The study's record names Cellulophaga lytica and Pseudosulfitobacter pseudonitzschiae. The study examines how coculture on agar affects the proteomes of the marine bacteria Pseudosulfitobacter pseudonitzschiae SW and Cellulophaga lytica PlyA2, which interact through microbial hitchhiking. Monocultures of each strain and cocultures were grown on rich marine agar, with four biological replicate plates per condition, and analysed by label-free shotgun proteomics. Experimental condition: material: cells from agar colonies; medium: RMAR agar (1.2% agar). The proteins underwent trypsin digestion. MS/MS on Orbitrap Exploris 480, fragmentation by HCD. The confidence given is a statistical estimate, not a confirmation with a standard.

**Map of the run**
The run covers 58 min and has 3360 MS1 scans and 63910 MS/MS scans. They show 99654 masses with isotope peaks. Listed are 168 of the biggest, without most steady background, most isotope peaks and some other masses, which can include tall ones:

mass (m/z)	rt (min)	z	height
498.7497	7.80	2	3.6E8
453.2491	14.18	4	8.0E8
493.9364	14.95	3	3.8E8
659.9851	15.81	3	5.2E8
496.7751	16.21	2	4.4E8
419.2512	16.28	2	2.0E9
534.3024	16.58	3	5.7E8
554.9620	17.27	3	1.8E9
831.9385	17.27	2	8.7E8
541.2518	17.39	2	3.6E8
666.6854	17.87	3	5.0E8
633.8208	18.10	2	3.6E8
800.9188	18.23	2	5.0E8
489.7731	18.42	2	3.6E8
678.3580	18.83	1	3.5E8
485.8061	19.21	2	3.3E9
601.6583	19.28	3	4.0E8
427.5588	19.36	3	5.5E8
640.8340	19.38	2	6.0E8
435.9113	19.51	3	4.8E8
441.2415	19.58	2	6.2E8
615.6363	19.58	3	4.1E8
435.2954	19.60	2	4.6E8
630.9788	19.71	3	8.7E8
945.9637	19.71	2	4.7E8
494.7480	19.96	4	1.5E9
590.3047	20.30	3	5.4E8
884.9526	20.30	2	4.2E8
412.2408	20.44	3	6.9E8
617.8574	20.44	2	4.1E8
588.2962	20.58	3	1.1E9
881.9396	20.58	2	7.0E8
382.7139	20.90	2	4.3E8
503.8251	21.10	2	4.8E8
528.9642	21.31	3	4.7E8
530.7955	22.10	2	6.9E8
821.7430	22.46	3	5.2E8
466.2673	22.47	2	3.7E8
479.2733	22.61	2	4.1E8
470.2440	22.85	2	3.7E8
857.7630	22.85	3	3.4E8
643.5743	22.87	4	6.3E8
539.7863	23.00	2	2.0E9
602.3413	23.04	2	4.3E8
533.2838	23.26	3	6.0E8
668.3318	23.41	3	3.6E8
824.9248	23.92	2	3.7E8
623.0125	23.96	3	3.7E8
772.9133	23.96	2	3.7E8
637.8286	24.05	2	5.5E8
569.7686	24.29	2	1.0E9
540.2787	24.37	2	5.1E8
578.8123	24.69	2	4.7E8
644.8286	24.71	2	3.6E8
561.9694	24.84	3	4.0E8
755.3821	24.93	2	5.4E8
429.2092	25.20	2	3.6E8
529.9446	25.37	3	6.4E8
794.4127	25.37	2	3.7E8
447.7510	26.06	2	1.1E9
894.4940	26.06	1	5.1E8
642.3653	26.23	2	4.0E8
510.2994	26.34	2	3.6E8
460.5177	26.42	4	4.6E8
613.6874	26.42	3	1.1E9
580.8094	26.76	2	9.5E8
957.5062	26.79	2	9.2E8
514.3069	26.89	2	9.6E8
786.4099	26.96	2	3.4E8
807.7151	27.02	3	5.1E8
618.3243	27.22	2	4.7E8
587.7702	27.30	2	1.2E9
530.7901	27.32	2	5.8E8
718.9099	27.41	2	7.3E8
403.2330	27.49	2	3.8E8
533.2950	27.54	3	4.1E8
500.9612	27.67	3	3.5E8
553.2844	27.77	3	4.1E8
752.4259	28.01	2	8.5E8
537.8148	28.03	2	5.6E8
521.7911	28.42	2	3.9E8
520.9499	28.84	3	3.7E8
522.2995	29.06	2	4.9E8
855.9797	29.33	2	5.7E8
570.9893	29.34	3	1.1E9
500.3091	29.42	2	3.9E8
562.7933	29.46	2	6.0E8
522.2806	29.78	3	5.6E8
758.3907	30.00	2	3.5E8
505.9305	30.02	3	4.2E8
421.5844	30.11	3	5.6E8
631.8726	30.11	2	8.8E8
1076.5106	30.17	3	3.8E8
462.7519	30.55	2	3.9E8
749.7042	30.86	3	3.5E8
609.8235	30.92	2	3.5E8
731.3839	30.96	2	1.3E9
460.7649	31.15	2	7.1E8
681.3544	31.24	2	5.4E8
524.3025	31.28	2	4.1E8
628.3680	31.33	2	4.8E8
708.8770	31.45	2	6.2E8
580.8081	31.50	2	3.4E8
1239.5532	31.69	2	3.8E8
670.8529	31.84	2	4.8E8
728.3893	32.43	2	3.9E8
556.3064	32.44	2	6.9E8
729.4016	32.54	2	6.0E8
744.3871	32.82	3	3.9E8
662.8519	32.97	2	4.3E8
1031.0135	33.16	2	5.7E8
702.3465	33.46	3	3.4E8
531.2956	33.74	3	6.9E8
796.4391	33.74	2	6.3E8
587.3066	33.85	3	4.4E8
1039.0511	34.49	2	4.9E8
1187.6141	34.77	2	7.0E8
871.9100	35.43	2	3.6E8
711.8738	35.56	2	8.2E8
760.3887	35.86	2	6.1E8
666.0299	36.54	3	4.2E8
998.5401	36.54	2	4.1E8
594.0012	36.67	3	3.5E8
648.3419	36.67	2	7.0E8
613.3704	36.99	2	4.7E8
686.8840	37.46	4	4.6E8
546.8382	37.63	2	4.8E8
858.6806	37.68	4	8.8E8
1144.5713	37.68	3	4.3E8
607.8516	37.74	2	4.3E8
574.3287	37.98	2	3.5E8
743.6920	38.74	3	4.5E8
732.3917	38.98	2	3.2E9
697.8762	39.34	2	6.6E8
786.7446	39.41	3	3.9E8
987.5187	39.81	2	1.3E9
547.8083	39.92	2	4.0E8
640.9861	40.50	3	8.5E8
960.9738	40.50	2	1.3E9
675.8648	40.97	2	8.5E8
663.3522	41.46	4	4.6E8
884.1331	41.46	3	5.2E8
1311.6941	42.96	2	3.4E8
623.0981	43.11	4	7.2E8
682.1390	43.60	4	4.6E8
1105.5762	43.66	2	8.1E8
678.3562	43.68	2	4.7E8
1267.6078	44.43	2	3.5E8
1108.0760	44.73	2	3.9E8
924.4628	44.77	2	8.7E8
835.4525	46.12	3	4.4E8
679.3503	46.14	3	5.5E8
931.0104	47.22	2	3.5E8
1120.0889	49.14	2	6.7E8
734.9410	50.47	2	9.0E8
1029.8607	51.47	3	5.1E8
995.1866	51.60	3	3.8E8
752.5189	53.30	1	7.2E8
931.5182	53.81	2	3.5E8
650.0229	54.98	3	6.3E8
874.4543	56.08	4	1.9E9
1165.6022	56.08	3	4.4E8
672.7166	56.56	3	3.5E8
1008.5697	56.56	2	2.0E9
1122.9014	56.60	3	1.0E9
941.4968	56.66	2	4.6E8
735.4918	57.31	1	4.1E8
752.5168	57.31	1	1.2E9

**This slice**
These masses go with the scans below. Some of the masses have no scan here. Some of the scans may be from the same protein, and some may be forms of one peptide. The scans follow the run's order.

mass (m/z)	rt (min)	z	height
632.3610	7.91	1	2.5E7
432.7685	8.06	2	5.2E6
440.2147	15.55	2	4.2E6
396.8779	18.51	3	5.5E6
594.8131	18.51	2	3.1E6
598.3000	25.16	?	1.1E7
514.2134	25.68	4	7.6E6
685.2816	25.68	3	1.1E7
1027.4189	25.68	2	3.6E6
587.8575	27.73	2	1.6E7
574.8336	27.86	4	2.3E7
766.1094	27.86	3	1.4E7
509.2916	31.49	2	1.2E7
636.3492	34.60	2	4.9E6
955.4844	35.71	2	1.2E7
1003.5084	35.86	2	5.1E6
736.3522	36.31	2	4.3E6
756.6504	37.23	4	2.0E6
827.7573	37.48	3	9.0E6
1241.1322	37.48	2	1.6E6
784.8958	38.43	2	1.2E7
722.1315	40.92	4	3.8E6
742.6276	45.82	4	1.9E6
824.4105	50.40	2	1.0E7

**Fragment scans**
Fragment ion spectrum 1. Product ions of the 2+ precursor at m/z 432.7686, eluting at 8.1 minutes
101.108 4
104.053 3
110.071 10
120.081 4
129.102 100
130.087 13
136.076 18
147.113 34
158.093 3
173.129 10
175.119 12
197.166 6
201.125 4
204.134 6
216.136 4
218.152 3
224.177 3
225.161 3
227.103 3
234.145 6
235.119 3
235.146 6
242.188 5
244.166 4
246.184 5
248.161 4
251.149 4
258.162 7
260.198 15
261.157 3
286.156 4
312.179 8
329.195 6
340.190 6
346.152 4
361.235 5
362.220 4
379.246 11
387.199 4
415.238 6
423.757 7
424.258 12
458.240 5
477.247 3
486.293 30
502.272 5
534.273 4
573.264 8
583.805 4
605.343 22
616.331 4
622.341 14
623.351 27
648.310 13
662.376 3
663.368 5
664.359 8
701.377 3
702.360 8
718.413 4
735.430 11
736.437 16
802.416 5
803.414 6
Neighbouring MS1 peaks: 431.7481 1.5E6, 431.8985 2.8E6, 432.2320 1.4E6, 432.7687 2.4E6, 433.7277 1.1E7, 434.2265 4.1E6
Labelled peaks: 147.113 y1, 260.198 y2, 486.293 y4, 623.351 y5, 312.179 y5^2, 736.437 y6, 242.188 b2, 379.246 b3, 605.343 b5, 129.102 y1-H2O, 130.087 y1-NH3, 224.177 b2-H2O, 225.161 b2-NH3, 361.235 b3-H2O, 362.220 b3-NH3, 101.108 a1, 424.258 precursor-NH3^2, 340.190 int PEL, 477.247 int IHPE, 110.071 imm(H)
What it could be: {"KIHPELK": "firm"}
From: DEAD/DEAH box helicase domain protein (Celly_2930, F0RC83)

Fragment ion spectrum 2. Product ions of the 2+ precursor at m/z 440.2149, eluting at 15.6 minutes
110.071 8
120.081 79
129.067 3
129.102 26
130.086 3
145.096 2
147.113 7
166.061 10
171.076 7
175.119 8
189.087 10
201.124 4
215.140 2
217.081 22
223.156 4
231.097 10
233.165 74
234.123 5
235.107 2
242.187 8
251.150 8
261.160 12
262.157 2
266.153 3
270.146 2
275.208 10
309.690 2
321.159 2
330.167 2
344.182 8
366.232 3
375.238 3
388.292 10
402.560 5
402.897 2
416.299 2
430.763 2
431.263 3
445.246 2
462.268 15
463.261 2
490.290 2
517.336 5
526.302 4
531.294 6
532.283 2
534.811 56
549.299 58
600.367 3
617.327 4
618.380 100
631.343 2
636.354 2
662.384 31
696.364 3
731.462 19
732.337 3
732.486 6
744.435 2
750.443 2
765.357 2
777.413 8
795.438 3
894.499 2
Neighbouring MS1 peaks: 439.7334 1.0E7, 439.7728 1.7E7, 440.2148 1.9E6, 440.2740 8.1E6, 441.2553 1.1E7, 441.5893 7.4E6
Labelled peaks: no assignments
What it could be: unidentified
Several fragments fit a peptide of similar m/z: TDISSLSR [z=2] - 175.119 y1, 217.081 b2, 330.167 b3, 375.238 y3, 462.268 y4, 549.299 y5, 662.384 y6, 777.413 y7

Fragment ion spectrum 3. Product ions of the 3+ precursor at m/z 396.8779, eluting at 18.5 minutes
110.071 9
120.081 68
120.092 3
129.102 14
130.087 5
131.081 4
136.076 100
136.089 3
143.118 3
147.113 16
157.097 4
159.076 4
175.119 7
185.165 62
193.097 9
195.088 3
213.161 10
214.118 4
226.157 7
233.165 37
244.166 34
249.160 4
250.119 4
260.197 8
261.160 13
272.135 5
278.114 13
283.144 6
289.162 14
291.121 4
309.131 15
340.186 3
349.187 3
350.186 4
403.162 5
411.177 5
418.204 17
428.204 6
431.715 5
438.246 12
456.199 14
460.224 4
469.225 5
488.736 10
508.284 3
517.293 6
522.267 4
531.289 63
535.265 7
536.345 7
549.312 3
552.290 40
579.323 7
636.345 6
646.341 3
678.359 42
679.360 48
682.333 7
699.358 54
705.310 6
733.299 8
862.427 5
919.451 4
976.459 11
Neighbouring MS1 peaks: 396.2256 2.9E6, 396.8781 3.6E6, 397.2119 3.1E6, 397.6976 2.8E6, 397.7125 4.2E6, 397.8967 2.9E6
Labelled peaks: 147.113 y1, 244.166 y2, 438.246 y4, 552.290 y5, 699.358 y6, 350.186 y6^2, 862.427 y7, 431.715 y7^2, 919.451 y8, 460.224 y8^2, 976.459 y9, 488.736 y9^2, 213.161 b2, 129.102 y1-H2O, 130.087 y1-NH3, 226.157 y2-H2O, 535.265 y5-NH3, 682.333 y6-NH3, 185.165 a2, 157.097 int VG, 195.088 int GH, 214.118 int VGG, 278.114 int GGY, 309.131 int NGH, 456.199 int FNGH, 110.071 imm(H), 120.081 imm(F), 136.076 imm(Y)
What it could be: {"LVGGYFNGHPK": "firm"}
From: Crp/FNR family transcriptional regulator (Celly_2570, F0RIP3)

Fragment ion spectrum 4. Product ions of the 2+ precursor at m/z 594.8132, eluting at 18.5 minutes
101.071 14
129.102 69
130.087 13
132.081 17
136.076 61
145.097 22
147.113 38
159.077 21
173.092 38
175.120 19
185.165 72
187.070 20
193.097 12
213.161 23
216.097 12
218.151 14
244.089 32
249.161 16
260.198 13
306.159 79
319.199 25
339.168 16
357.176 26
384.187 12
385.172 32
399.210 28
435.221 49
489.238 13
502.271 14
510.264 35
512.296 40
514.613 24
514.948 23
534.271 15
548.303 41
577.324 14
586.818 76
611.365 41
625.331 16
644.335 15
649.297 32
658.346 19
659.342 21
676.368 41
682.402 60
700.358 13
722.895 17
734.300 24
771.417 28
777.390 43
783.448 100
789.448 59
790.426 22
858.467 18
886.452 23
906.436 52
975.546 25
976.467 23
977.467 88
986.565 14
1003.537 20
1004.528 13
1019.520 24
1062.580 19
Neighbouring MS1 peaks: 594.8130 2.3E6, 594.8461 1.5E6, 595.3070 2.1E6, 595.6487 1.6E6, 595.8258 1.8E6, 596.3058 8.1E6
Same neutral mass as scan 3, at another charge and at about the same time. The peaks in common include scan 3's b2, y1 and y9.
Labelled peaks: 147.113 y1, 976.467 y9, 213.161 b2, 129.102 y1-H2O, 130.087 y1-NH3, 185.165 a2, 136.076 imm(Y)
What it could be: {"LVGGYFNGHPK": "tentative"}
From: Crp/FNR family transcriptional regulator (Celly_2570, F0RIP3), if the peptide is right

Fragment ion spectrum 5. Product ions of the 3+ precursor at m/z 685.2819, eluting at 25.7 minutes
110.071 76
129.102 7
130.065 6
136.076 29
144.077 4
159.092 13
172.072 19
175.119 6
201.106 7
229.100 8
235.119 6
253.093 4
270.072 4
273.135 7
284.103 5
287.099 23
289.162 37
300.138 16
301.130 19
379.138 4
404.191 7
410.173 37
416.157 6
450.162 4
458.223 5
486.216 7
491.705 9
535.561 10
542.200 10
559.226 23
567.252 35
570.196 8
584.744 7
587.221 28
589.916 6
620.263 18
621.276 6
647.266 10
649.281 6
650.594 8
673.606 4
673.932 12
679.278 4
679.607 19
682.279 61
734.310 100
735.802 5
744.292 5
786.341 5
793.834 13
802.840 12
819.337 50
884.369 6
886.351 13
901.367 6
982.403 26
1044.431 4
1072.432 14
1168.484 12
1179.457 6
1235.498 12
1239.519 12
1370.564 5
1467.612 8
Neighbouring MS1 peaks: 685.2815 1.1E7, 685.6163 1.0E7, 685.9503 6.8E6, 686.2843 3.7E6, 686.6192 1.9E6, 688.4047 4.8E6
Labelled peaks: 175.119 y1, 289.162 y3, 404.191 y4, 567.252 y5, 682.279 y6, 819.337 y7, 410.173 y7^2, 982.403 y8, 491.705 y8^2, 1168.484 y9, 584.744 y9^2, 1239.519 y10, 620.263 y10^2, 1370.564 y11, 1467.612 y12, 734.310 y12^2, 802.840 y13^2, 884.369 y14^2, 589.916 y14^3, 647.266 y16^3, 172.072 b2, 287.099 b3, 450.162 b4, 587.221 b5, 886.351 b8, 1072.432 b9, 1235.498 b10, 744.292 b12^2, 793.834 y13-H2O^2, 270.072 b3-NH3, 570.196 b5-NH3, 144.077 a2, 559.226 a5, 1044.431 a9, 679.278 precursor-H2O^3, 679.607 precursor-NH3^3, 201.106 int PM-CO, 229.100 int PM, 235.119 int HP, 253.093 int HD, 273.135 int YH-CO, 300.138 int PMA, 301.130 int YH, 416.157 int DYH, 486.216 int PMAW, 649.281 int PMAWY, 786.341 int PMAWYH, 110.071 imm(H), 136.076 imm(Y), 159.092 imm(W)
What it could be: {"NGDYHPMAWYHDYDGGR": "firm"}
From: Crp/FNR family transcriptional regulator (Celly_2570, F0RIP3)

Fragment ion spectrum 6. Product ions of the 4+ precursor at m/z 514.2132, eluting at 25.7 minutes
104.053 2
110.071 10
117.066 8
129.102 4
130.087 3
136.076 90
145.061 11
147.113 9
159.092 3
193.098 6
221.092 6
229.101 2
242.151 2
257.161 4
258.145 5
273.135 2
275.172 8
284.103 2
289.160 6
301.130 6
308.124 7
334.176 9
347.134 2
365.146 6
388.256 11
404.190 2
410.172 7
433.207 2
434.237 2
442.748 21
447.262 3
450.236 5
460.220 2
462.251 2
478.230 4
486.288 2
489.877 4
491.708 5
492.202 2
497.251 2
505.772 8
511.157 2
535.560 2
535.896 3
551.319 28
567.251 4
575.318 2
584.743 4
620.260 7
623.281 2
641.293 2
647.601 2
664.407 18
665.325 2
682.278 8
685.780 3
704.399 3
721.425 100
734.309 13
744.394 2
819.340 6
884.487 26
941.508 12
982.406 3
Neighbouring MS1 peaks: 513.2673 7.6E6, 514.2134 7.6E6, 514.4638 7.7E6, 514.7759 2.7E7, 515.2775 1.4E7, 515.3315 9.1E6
The same neutral mass as scan 5, at another charge and at about the same time. Shared peaks include scan 5's y6, y7, y7^2, y8, y8^2, y9^2, y10^2 and y12^2.
Labelled peaks: 289.160 y3, 404.190 y4, 567.251 y5, 682.278 y6, 819.340 y7, 410.172 y7^2, 982.406 y8, 491.708 y8^2, 584.743 y9^2, 620.260 y10^2, 685.780 y11^2, 734.309 y12^2, 489.877 y12^3, 535.560 y13^3, 104.053 imm(M), 110.071 imm(H), 136.076 imm(Y), 159.092 imm(W), 535.896 y13^3 M+1
What it could be: {"NGDYHPMAWYHDYDGGR": "firm"}
From: Crp/FNR family transcriptional regulator (Celly_2570, F0RIP3)

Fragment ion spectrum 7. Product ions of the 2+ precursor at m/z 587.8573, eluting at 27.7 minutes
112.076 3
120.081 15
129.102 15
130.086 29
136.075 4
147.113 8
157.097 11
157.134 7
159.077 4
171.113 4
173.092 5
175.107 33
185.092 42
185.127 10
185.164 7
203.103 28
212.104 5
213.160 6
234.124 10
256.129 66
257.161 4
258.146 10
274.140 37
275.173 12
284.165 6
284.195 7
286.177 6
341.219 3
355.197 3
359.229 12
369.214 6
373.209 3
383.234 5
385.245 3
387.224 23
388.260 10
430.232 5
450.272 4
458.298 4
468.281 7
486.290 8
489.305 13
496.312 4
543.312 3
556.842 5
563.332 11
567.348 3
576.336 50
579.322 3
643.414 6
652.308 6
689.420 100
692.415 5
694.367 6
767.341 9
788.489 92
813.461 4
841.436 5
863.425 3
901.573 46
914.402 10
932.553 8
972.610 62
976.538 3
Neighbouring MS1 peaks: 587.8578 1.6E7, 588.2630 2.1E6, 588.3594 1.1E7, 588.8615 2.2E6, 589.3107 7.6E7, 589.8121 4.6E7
Labelled peaks: 147.113 y1, 275.173 y2, 388.260 y3, 489.305 y4, 576.336 y5, 689.420 y6, 788.489 y7, 901.573 y8, 972.610 y9, 203.103 b2, 274.140 b3, 387.224 b4, 486.290 b5, 129.102 y1-H2O, 130.086 y1-NH3, 257.161 y2-H2O, 258.146 y2-NH3, 185.092 b2-H2O, 256.129 b3-H2O, 369.214 b4-H2O, 468.281 b5-H2O, 175.107 a2, 359.229 a4, 458.298 a5, 157.134 int AL-CO, 173.092 int TA, 185.127 int AL, 185.164 int LV-CO, 213.160 int LV, 284.195 int ALV, 286.177 int TAL, 385.245 int TALV, 430.232 int STLQ
What it could be: {"TTALVISTLQK": "firm"}
From: DEAD/DEAH box helicase domain protein (Celly_2930, F0RC83)

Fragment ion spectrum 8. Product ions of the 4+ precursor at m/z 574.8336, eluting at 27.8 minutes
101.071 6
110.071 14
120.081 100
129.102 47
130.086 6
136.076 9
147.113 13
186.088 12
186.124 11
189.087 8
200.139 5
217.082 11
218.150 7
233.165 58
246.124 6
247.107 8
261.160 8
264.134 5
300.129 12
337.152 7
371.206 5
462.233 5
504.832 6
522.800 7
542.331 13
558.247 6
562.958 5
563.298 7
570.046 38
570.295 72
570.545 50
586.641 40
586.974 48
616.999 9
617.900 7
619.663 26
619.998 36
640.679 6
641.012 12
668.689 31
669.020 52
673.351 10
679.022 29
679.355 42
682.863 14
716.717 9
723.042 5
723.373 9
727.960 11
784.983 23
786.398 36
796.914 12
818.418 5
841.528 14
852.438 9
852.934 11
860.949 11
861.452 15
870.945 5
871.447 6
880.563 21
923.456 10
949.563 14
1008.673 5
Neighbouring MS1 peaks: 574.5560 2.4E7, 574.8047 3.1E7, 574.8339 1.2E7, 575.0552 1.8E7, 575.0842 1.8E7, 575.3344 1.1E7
Labelled peaks: 147.113 y1, 542.331 y5, 880.563 y8, 504.832 y9^2, 727.960 y13^2, 784.983 y14^2, 841.528 y15^2, 949.563 y17^2, 186.088 b2, 300.129 b3, 129.102 y1-H2O, 130.086 y1-NH3, 101.071 imm(Q), 136.076 imm(Y)
What it could be: {"ANNVSEINGYIIKPIKPGQLK": "good"}
From: Response regulator receiver (Celly_3195, F0REJ7)

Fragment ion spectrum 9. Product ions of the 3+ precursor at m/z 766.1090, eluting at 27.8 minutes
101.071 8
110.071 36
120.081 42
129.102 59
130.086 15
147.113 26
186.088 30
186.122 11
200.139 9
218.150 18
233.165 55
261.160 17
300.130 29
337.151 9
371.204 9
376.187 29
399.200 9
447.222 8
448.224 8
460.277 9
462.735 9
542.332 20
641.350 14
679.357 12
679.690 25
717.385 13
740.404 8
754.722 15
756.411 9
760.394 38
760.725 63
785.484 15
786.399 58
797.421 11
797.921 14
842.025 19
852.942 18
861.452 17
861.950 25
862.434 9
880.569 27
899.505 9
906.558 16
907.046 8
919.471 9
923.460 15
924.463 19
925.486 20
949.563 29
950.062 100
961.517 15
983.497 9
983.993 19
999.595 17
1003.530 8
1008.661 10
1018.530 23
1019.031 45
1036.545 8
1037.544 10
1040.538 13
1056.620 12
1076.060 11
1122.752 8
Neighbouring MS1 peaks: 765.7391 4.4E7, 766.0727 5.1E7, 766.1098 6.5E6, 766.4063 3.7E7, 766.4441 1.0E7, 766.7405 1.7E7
The same neutral mass as scan 8, in a different charge state and at about the same time. Shared peaks include scan 8's b2, b3, y1, y5, y8 and y17^2.
Labelled peaks: 147.113 y1, 542.332 y5, 880.569 y8, 1008.661 y9, 949.563 y17^2, 186.088 b2, 300.130 b3, 399.200 b4, 129.102 y1-H2O, 130.086 y1-NH3, 371.204 a4, 101.071 imm(Q)
What it could be: {"ANNVSEINGYIIKPIKPGQLK": "good"}
From: Response regulator receiver (Celly_3195, F0REJ7)
Looks chimeric with: FIDAKQDLSIQLHPNDELAK [z=3] - 218.150 y2, 261.160 b2, 376.187 b3, 447.222 b4, 460.277 y4, 786.399 y7, 923.460 y8, 1018.530 b9, 1036.545 y9

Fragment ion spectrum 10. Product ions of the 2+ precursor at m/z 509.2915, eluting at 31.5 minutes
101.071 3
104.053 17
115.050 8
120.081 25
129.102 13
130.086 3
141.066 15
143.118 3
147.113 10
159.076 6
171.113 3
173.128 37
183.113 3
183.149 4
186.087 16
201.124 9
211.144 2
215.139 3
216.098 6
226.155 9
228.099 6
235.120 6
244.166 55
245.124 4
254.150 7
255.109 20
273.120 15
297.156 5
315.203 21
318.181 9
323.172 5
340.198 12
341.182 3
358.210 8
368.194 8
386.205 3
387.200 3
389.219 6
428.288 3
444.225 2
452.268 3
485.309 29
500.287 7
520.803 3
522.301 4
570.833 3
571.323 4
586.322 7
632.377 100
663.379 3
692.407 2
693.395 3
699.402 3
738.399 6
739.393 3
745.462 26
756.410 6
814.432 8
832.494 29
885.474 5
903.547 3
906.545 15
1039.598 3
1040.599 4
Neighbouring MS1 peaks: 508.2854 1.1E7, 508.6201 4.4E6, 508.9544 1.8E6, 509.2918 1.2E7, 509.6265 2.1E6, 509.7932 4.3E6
Labelled peaks: 147.113 y1, 244.166 y2, 315.203 y3, 428.288 y4, 485.309 y5, 632.377 y6, 745.462 y7, 832.494 y8, 452.268 y9^2, 115.050 b2, 186.087 b3, 273.120 b4, 386.205 b5, 129.102 y1-H2O, 130.086 y1-NH3, 226.155 y2-H2O, 255.109 b4-H2O, 368.194 b5-H2O, 756.410 b9-H2O, 245.124 a4, 358.210 a5, 500.287 precursor-H2O^2, 141.066 int AS-H2O, 143.118 int GL-CO, 159.076 int AS, 171.113 int GL, 173.128 int SI-CO, 183.113 int SI-H2O, 201.124 int SI, 216.098 int GAS, 318.181 int IFG, 389.219 int FGLA, 120.081 imm(F)
What it could be: {"GGASIFGLAPK": "firm"}
From: DEAD/DEAH box helicase domain protein (Celly_2930, F0RC83)

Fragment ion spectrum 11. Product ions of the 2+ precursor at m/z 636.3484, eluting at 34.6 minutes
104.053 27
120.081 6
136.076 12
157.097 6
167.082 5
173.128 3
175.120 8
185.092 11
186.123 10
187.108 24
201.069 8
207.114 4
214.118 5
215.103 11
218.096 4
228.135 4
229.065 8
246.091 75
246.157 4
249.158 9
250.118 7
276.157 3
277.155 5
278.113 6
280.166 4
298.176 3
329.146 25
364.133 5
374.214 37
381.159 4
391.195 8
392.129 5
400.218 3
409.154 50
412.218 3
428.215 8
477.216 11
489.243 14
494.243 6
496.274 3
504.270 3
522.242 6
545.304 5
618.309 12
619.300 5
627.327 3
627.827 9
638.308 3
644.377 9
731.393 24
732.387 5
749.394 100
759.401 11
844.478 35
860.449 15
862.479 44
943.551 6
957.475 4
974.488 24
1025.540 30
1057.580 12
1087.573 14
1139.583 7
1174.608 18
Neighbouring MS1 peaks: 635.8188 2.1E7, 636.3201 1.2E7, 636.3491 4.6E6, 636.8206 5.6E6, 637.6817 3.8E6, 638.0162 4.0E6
Labelled peaks: 276.157 y2, 504.270 y4, 618.309 y5, 731.393 y6, 844.478 y7, 943.551 y8, 1057.580 y9, 215.103 b2, 329.146 b3, 428.215 b4, 187.108 a2, 400.218 a4, 627.827 precursor-NH3^2
What it could be: {"DVNVLLNLDEK": "firm"}
From: Crp/FNR family transcriptional regulator (Celly_2570, F0RIP3)
Looks chimeric with: MNYILFDGAAR [z=2] - 175.120 y1, 246.091 b2, 246.157 y2, 374.214 y4, 409.154 b3, 489.243 y5, 522.242 b4, 749.394 y7, 862.479 y8, 1025.540 y9, 1139.583 y10

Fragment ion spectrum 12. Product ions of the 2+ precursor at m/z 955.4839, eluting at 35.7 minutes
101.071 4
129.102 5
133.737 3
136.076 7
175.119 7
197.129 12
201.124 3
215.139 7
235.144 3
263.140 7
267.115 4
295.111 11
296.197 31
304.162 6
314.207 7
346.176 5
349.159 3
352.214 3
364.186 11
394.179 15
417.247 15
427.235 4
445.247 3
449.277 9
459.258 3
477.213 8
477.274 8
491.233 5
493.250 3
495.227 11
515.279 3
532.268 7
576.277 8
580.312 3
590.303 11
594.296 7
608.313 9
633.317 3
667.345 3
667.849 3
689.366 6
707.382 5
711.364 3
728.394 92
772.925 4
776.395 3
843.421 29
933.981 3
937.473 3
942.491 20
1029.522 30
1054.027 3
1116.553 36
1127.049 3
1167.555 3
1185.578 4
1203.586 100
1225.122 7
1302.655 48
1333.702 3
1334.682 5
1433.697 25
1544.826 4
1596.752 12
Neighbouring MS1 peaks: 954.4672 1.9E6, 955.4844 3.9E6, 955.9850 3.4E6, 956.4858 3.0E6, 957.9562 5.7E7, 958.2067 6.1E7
Labelled peaks: 175.119 y1, 304.162 y2, 417.247 y3, 532.268 y4, 728.394 y6, 843.421 y7, 942.491 y8, 1029.522 y9, 1116.553 y10, 1203.586 y11, 1302.655 y12, 1433.697 y13, 1596.752 y14, 215.139 b2, 314.207 b3, 477.274 b4, 608.313 b5, 707.382 b6, 711.364 y6-NH3, 1185.578 y11-H2O, 197.129 b2-H2O, 296.197 b3-H2O, 459.258 b4-H2O, 590.303 b5-H2O, 689.366 b6-H2O, 776.395 b7-H2O, 449.277 a4, 201.124 int TV, 235.144 int VY-CO, 263.140 int VY, 267.115 int YM-CO, 295.111 int YM, 346.176 int TVY-H2O, 364.186 int TVY, 394.179 int VYM, 493.250 int VYMV, 495.227 int TVYM, 136.076 imm(Y)
What it could be: {"ITVYMVSSSVDPVDIER": "firm"}
From: Response regulator receiver (Celly_3195, F0REJ7)

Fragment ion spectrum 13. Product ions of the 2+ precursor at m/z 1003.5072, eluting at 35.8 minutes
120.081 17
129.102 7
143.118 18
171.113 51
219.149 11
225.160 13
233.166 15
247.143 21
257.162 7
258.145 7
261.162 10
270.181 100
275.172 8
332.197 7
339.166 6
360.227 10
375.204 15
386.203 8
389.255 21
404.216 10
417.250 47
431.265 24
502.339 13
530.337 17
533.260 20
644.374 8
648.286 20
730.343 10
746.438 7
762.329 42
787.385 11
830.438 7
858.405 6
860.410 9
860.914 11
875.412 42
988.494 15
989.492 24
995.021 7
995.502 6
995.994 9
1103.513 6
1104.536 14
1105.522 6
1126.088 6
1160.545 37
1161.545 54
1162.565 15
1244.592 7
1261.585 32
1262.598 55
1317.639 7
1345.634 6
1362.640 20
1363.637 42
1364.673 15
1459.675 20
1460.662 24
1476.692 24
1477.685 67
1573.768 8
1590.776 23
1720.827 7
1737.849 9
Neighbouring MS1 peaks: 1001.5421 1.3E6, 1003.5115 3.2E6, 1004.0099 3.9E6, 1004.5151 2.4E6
Labelled peaks: 275.172 y2, 404.216 y3, 533.260 y4, 648.286 y5, 762.329 y6, 875.412 y7, 988.494 y8, 1103.513 y9, 1160.545 y10, 1261.585 y11, 1362.640 y12, 1476.692 y13, 171.113 b2, 270.181 b3, 417.250 b4, 530.337 b5, 644.374 b6, 129.102 y1-H2O, 257.162 y2-H2O, 258.145 y2-NH3, 386.203 y3-H2O, 860.410 y15-NH3^2, 143.118 a2, 389.255 a4, 502.339 a5, 219.149 int VF-CO, 233.166 int FL-CO, 247.143 int VF, 261.162 int FL, 360.227 int VFL, 375.204 int FLN, 120.081 imm(F), 860.914 y15-NH3^2 M+1
What it could be: {"AVVFLNTTGDILNDEEQK": "firm"}
From: Crp/FNR family transcriptional regulator (Celly_2570, F0RIP3)

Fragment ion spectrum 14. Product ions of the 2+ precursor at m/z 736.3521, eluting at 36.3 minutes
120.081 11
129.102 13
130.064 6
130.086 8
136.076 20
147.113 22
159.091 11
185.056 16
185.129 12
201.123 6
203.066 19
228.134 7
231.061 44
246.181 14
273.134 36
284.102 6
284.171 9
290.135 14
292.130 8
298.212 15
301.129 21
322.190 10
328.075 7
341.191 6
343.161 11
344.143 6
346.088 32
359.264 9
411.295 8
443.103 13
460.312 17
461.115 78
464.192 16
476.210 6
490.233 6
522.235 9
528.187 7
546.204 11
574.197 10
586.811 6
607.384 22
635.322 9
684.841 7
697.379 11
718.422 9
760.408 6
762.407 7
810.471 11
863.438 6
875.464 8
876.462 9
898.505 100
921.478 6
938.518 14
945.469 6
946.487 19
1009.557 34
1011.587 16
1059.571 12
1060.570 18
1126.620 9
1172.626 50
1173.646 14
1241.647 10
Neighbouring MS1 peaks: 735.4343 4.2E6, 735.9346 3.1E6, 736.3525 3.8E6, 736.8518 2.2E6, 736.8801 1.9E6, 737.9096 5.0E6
Labelled peaks: 147.113 y1, 246.181 y2, 359.264 y3, 460.312 y4, 607.384 y5, 898.505 y7, 1011.587 y8, 1126.620 y9, 1241.647 y10, 231.061 b2, 346.088 b3, 461.115 b4, 574.197 b5, 129.102 y1-H2O, 130.086 y1-NH3, 718.422 y6-NH3, 328.075 b3-H2O, 443.103 b4-H2O, 203.066 a2, 546.204 a5, 292.130 int YQ, 344.143 int DDI, 120.081 imm(F), 136.076 imm(Y)
What it could be: {"DDDDIYQFTIVK": "firm"}
From: Response regulator receiver (Celly_3195, F0REJ7)

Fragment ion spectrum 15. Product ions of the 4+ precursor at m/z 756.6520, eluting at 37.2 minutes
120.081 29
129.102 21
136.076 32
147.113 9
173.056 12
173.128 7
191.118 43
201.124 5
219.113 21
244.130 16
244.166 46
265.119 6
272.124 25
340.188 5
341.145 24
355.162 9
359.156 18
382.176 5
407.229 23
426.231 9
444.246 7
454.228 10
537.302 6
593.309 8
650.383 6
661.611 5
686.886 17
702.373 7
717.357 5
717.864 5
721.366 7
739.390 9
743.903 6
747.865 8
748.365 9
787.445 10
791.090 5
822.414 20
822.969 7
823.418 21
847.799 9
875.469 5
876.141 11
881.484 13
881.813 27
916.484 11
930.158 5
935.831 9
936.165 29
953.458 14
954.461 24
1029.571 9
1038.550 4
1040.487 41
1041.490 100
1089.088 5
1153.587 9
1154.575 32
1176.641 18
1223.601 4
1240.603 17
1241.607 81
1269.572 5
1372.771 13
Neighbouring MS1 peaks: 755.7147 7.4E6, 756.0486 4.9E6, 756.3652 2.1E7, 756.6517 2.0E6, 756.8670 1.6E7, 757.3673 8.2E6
Labelled peaks: 147.113 y1, 537.302 y5, 650.383 y6, 787.445 y7, 916.484 y8, 1029.571 y9, 1176.641 y10, 1372.771 y12, 686.886 y12^2, 743.903 y13^2, 881.484 y15^2, 1038.550 y18^2, 1089.088 y19^2, 791.090 y21^3, 847.799 y23^3, 935.831 y25^3, 219.113 b2, 382.176 b3, 129.102 y1-H2O, 191.118 a2, 120.081 imm(F), 136.076 imm(Y), 936.165 y25^3 M+1
What it could be: {"AFYTGLGHTNVTFKNPVFLEHLYGGLK": "firm"}
From: Crp/FNR family transcriptional regulator (Celly_2570, F0RIP3)
Looks chimeric with: DGVSLSMTQWYPK [z=2] - 173.056 b2, 244.166 y2, 272.124 b3, 359.156 b4, 407.229 y3, 593.309 y4, 721.366 y5, 822.414 y6, 953.458 y7, 1040.487 y8, 1240.603 y10

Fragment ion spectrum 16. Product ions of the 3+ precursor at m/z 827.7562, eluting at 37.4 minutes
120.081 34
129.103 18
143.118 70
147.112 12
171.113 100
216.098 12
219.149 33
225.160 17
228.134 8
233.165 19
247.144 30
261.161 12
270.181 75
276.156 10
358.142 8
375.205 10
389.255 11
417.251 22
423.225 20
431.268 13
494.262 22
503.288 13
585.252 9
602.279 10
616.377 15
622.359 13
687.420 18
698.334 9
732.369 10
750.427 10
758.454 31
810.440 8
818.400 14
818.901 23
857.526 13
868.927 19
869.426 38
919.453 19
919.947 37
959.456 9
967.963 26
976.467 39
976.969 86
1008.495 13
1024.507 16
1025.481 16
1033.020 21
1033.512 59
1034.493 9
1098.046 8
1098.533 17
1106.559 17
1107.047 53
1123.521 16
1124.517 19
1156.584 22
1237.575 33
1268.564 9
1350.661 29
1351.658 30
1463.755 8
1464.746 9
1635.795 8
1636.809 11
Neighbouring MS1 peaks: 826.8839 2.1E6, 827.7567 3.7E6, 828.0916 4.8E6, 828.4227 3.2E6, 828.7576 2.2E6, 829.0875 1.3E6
Against scan 13, the neutral mass is about 475.25 Da heavier. Recurring here: that scan's b2, b3 and b4. Moved by the same mass: that scan's y2 to 750.427 (y6 here), y4 to 1008.495 (y8 here), y5 to 1123.521 (y9 here), y6 to 1237.575 (y10 here), y7 to 1350.661 (y11 here).
Labelled peaks: 147.112 y1, 276.156 y2, 423.225 y3, 494.262 y4, 622.359 y5, 750.427 y6, 1008.495 y8, 1123.521 y9, 1237.575 y10, 1350.661 y11, 1463.755 y12, 732.369 y12^2, 1635.795 y14, 818.400 y14^2, 868.927 y15^2, 919.453 y16^2, 976.467 y17^2, 1033.020 y18^2, 1106.559 y19^2, 171.113 b2, 270.181 b3, 417.251 b4, 129.103 y1-H2O, 967.963 y17-NH3^2, 1024.507 y18-NH3^2, 1098.046 y19-NH3^2, 143.118 a2, 389.255 a4, 216.098 int NT, 219.149 int VF-CO, 228.134 int LN, 233.165 int FL-CO, 247.144 int VF, 261.161 int FL, 375.205 int FLN, 120.081 imm(F), 818.901 y14^2 M+1, 869.426 y15^2 M+1, 976.969 y17^2 M+1, 1351.658 y11 M+1, 1464.746 y12 M+1, 1636.809 y14 M+1
What it could be: {"AVVFLNTTGDILNDEEQKAFEK": "firm"}
From: Crp/FNR family transcriptional regulator (Celly_2570, F0RIP3)
Looks chimeric with: ADGNPNTHAFVGSPEMVAAIAISGR [z=3] - 616.377 y6, 687.420 y7, 758.454 y8, 857.526 y9, 1124.517 b11, 1268.564 b13

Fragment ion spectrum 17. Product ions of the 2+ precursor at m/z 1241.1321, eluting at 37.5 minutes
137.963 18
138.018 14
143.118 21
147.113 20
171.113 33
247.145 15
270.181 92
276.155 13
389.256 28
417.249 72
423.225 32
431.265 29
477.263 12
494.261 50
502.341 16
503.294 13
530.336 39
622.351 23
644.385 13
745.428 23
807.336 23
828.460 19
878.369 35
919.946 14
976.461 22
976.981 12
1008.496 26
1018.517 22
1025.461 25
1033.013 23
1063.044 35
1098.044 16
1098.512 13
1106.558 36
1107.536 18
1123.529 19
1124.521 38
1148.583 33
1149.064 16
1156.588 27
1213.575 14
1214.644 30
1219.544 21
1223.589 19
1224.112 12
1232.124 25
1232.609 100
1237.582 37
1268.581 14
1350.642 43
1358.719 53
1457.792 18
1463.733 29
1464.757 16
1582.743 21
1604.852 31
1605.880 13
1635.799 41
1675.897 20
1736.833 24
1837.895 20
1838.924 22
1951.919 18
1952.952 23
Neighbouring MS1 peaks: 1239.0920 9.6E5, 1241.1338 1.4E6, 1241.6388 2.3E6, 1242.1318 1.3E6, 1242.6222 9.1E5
The same neutral mass as scan 16, in a different charge state and at about the same time. The peaks in common include that scan's y9, y10, y11, y12, y14, y17^2, y18^2 and y19^2.
Labelled peaks: 147.113 y1, 276.155 y2, 423.225 y3, 494.261 y4, 622.351 y5, 1008.496 y8, 1123.529 y9, 1237.582 y10, 1350.642 y11, 1463.733 y12, 1635.799 y14, 1736.833 y15, 1837.895 y16, 1951.919 y17, 976.461 y17^2, 1033.013 y18^2, 1106.558 y19^2, 171.113 b2, 270.181 b3, 417.249 b4, 530.336 b5, 644.385 b6, 745.428 b7, 1018.517 b10, 1358.719 b13, 1219.544 y10-H2O, 1098.044 y19-NH3^2, 828.460 b8-H2O, 143.118 a2, 389.256 a4, 502.341 a5, 1232.124 precursor-H2O^2, 1232.609 precursor-NH3^2, 247.145 int VF
What it could be: {"AVVFLNTTGDILNDEEQKAFEK": "firm"}
From: Crp/FNR family transcriptional regulator (Celly_2570, F0RIP3)

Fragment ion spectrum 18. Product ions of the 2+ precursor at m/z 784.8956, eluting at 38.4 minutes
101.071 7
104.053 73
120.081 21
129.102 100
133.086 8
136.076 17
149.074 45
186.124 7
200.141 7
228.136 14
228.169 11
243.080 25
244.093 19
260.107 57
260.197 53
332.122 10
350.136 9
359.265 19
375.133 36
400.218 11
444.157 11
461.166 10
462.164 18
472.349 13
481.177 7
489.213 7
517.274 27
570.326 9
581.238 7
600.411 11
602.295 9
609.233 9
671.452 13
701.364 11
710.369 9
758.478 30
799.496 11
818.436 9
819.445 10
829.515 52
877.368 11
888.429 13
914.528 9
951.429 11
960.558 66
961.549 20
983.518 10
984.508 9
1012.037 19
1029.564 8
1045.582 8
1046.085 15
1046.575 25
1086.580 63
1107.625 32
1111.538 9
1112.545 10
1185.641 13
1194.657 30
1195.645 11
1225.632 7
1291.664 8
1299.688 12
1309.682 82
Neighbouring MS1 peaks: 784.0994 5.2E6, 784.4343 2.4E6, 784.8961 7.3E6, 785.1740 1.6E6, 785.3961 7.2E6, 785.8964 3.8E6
Labelled peaks: 260.197 y2, 359.265 y3, 472.349 y4, 600.411 y5, 671.452 y6, 758.478 y7, 829.515 y8, 960.558 y9, 1107.625 y10, 1194.657 y11, 1309.682 y12, 260.107 b2, 375.133 b3, 462.164 b4, 609.233 b5, 1291.664 y12-H2O, 710.369 y13-H2O^2, 243.080 b2-NH3, 444.157 b4-H2O, 581.238 a5, 228.169 int VK, 244.093 int QD, 332.122 int DSF-H2O, 350.136 int DSF, 400.218 int SAQI, 481.177 int DSFM, 101.071 imm(Q), 104.053 imm(M), 120.081 imm(F)
What it could be: {"MQDSFMASAQIVKL": "firm"}
From: DEAD/DEAH box helicase domain protein (Celly_2930, F0RC83)

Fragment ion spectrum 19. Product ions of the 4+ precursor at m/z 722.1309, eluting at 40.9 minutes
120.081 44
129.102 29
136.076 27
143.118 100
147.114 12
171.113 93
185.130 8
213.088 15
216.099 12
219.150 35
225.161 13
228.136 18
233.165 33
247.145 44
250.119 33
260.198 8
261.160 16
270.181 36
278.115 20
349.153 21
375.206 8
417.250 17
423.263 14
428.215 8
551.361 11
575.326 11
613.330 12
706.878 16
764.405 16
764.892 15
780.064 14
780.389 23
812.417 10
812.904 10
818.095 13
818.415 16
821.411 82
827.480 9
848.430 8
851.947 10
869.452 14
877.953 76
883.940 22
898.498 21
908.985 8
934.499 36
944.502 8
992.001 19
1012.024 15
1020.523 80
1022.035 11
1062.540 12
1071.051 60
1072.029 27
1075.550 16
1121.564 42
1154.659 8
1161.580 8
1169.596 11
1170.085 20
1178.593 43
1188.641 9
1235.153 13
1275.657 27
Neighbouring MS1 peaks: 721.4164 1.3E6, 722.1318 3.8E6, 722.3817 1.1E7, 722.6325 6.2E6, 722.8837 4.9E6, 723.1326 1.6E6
Compared with scan 17, this peptide measures about 404.24 Da heavier. Shared peaks include that scan's b2, b3, b4 and y1. Moved by the same mass, divided by the ion's charge: that scan's y3 to 827.480 (y6 here), y4 to 898.498 (y7 here), y17^2 to 1178.593 (y20^2 here), y18^2 to 1235.153 (y21^2 here).
Labelled peaks: 147.114 y1, 260.198 y2, 423.263 y3, 551.361 y4, 827.480 y6, 898.498 y7, 1154.659 y9, 706.878 y11^2, 821.411 y13^2, 877.953 y14^2, 934.499 y15^2, 992.001 y16^2, 1020.523 y17^2, 1071.051 y18^2, 1121.564 y19^2, 1178.593 y20^2, 1235.153 y21^2, 171.113 b2, 270.181 b3, 417.250 b4, 129.102 y1-H2O, 812.417 y13-H2O^2, 812.904 y13-NH3^2, 869.452 y14-NH3^2, 1012.024 y17-NH3^2, 1062.540 y18-NH3^2, 1169.596 y20-H2O^2, 1170.085 y20-NH3^2, 143.118 a2, 216.099 int NT, 219.150 int VF-CO, 228.136 int LN, 233.165 int FL-CO, 247.145 int VF, 261.160 int FL, 375.206 int FLN, 120.081 imm(F), 136.076 imm(Y)
What it could be: {"AVVFLNTTGDILNDEEQKAFEKYIK": "firm"}
From: Crp/FNR family transcriptional regulator (Celly_2570, F0RIP3)
Looks chimeric with: NYALAENISIDYAILEHSK [z=3] - 278.115 b2, 349.153 b3, 613.330 y5, 1075.550 y9, 1275.657 y11

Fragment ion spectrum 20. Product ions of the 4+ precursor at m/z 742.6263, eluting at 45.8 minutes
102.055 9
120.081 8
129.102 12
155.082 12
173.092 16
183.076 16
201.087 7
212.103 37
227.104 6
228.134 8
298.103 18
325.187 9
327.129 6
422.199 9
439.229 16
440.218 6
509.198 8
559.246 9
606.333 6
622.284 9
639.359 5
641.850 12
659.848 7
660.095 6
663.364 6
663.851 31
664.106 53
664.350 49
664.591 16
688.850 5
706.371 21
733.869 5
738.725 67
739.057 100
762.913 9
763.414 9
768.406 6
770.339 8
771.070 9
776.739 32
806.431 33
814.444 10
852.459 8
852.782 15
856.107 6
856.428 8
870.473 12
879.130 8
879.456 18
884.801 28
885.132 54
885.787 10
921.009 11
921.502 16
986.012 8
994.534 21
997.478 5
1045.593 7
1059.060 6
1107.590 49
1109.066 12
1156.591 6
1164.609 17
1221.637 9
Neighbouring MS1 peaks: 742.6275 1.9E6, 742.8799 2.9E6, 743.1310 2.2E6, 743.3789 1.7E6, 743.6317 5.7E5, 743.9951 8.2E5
Labelled peaks: no assignments
What it could be: none found

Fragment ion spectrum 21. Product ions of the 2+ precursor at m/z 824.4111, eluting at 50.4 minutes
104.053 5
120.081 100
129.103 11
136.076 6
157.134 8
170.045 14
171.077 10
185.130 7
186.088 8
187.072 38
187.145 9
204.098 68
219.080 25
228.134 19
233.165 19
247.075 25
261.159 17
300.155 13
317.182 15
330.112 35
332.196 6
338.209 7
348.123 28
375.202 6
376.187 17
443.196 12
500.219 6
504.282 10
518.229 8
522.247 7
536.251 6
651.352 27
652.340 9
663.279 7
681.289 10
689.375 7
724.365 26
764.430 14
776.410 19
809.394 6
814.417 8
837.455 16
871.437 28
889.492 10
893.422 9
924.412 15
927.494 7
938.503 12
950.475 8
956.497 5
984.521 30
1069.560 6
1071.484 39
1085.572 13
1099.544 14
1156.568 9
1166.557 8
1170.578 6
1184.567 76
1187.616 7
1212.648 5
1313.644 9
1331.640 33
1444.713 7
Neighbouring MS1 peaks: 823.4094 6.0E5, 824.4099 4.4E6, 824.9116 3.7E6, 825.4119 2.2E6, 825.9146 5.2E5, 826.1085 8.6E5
Labelled peaks: no assignments
What it could be: no reliable match

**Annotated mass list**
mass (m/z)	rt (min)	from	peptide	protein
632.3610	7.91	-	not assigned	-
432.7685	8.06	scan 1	KIHPELK	DEAD/DEAH box helicase domain protein (F0RC83)
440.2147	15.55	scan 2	not assigned	-
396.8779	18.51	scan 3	LVGGYFNGHPK	Crp/FNR family transcriptional regulator (F0RIP3)
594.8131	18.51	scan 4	LVGGYFNGHPK (uncertain)	Crp/FNR family transcriptional regulator (F0RIP3), if the peptide is right
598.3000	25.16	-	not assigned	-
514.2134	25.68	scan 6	NGDYHPMAWYHDYDGGR	Crp/FNR family transcriptional regulator (F0RIP3)
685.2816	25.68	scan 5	NGDYHPMAWYHDYDGGR	Crp/FNR family transcriptional regulator (F0RIP3)
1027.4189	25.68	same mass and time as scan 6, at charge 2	NGDYHPMAWYHDYDGGR	Crp/FNR family transcriptional regulator (F0RIP3)
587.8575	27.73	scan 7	TTALVISTLQK	DEAD/DEAH box helicase domain protein (F0RC83)
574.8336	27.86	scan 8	ANNVSEINGYIIKPIKPGQLK	Response regulator receiver (F0REJ7)
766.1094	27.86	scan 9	ANNVSEINGYIIKPIKPGQLK	Response regulator receiver (F0REJ7)
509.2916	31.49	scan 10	GGASIFGLAPK	DEAD/DEAH box helicase domain protein (F0RC83)
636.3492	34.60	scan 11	DVNVLLNLDEK	Crp/FNR family transcriptional regulator (F0RIP3)
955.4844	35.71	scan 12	ITVYMVSSSVDPVDIER	Response regulator receiver (F0REJ7)
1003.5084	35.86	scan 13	AVVFLNTTGDILNDEEQK	Crp/FNR family transcriptional regulator (F0RIP3)
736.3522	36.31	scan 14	DDDDIYQFTIVK	Response regulator receiver (F0REJ7)
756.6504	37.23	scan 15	AFYTGLGHTNVTFKNPVFLEHLYGGLK	Crp/FNR family transcriptional regulator (F0RIP3)
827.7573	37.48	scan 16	AVVFLNTTGDILNDEEQKAFEK	Crp/FNR family transcriptional regulator (F0RIP3)
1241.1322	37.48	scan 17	AVVFLNTTGDILNDEEQKAFEK	Crp/FNR family transcriptional regulator (F0RIP3)
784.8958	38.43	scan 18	MQDSFMASAQIVKL	DEAD/DEAH box helicase domain protein (F0RC83)
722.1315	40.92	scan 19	AVVFLNTTGDILNDEEQKAFEKYIK	Crp/FNR family transcriptional regulator (F0RIP3)
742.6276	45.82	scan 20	not assigned	-
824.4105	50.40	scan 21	not assigned	-

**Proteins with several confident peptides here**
- Scans 1, 7, 10 and 18: 4 peptides of DEAD/DEAH box helicase domain protein (Celly_2930, F0RC83). These scans cover residues 5-11, 35-45, 50-60 and 190-203 of its 203 residues.
- Scans 3, 5, 6, 11, 13, 15, 16, 17 and 19: 7 peptides of Crp/FNR family transcriptional regulator (Celly_2570, F0RIP3). These scans cover residues 79-103, 127-137, 175-185 and 192-235 of its 241 residues. Scan 4 may belong here too.
- Scans 8, 9, 12 and 14: 3 peptides of Response regulator receiver (Celly_3195, F0REJ7). These scans cover residues 11-22 and 89-126 of its 134 residues.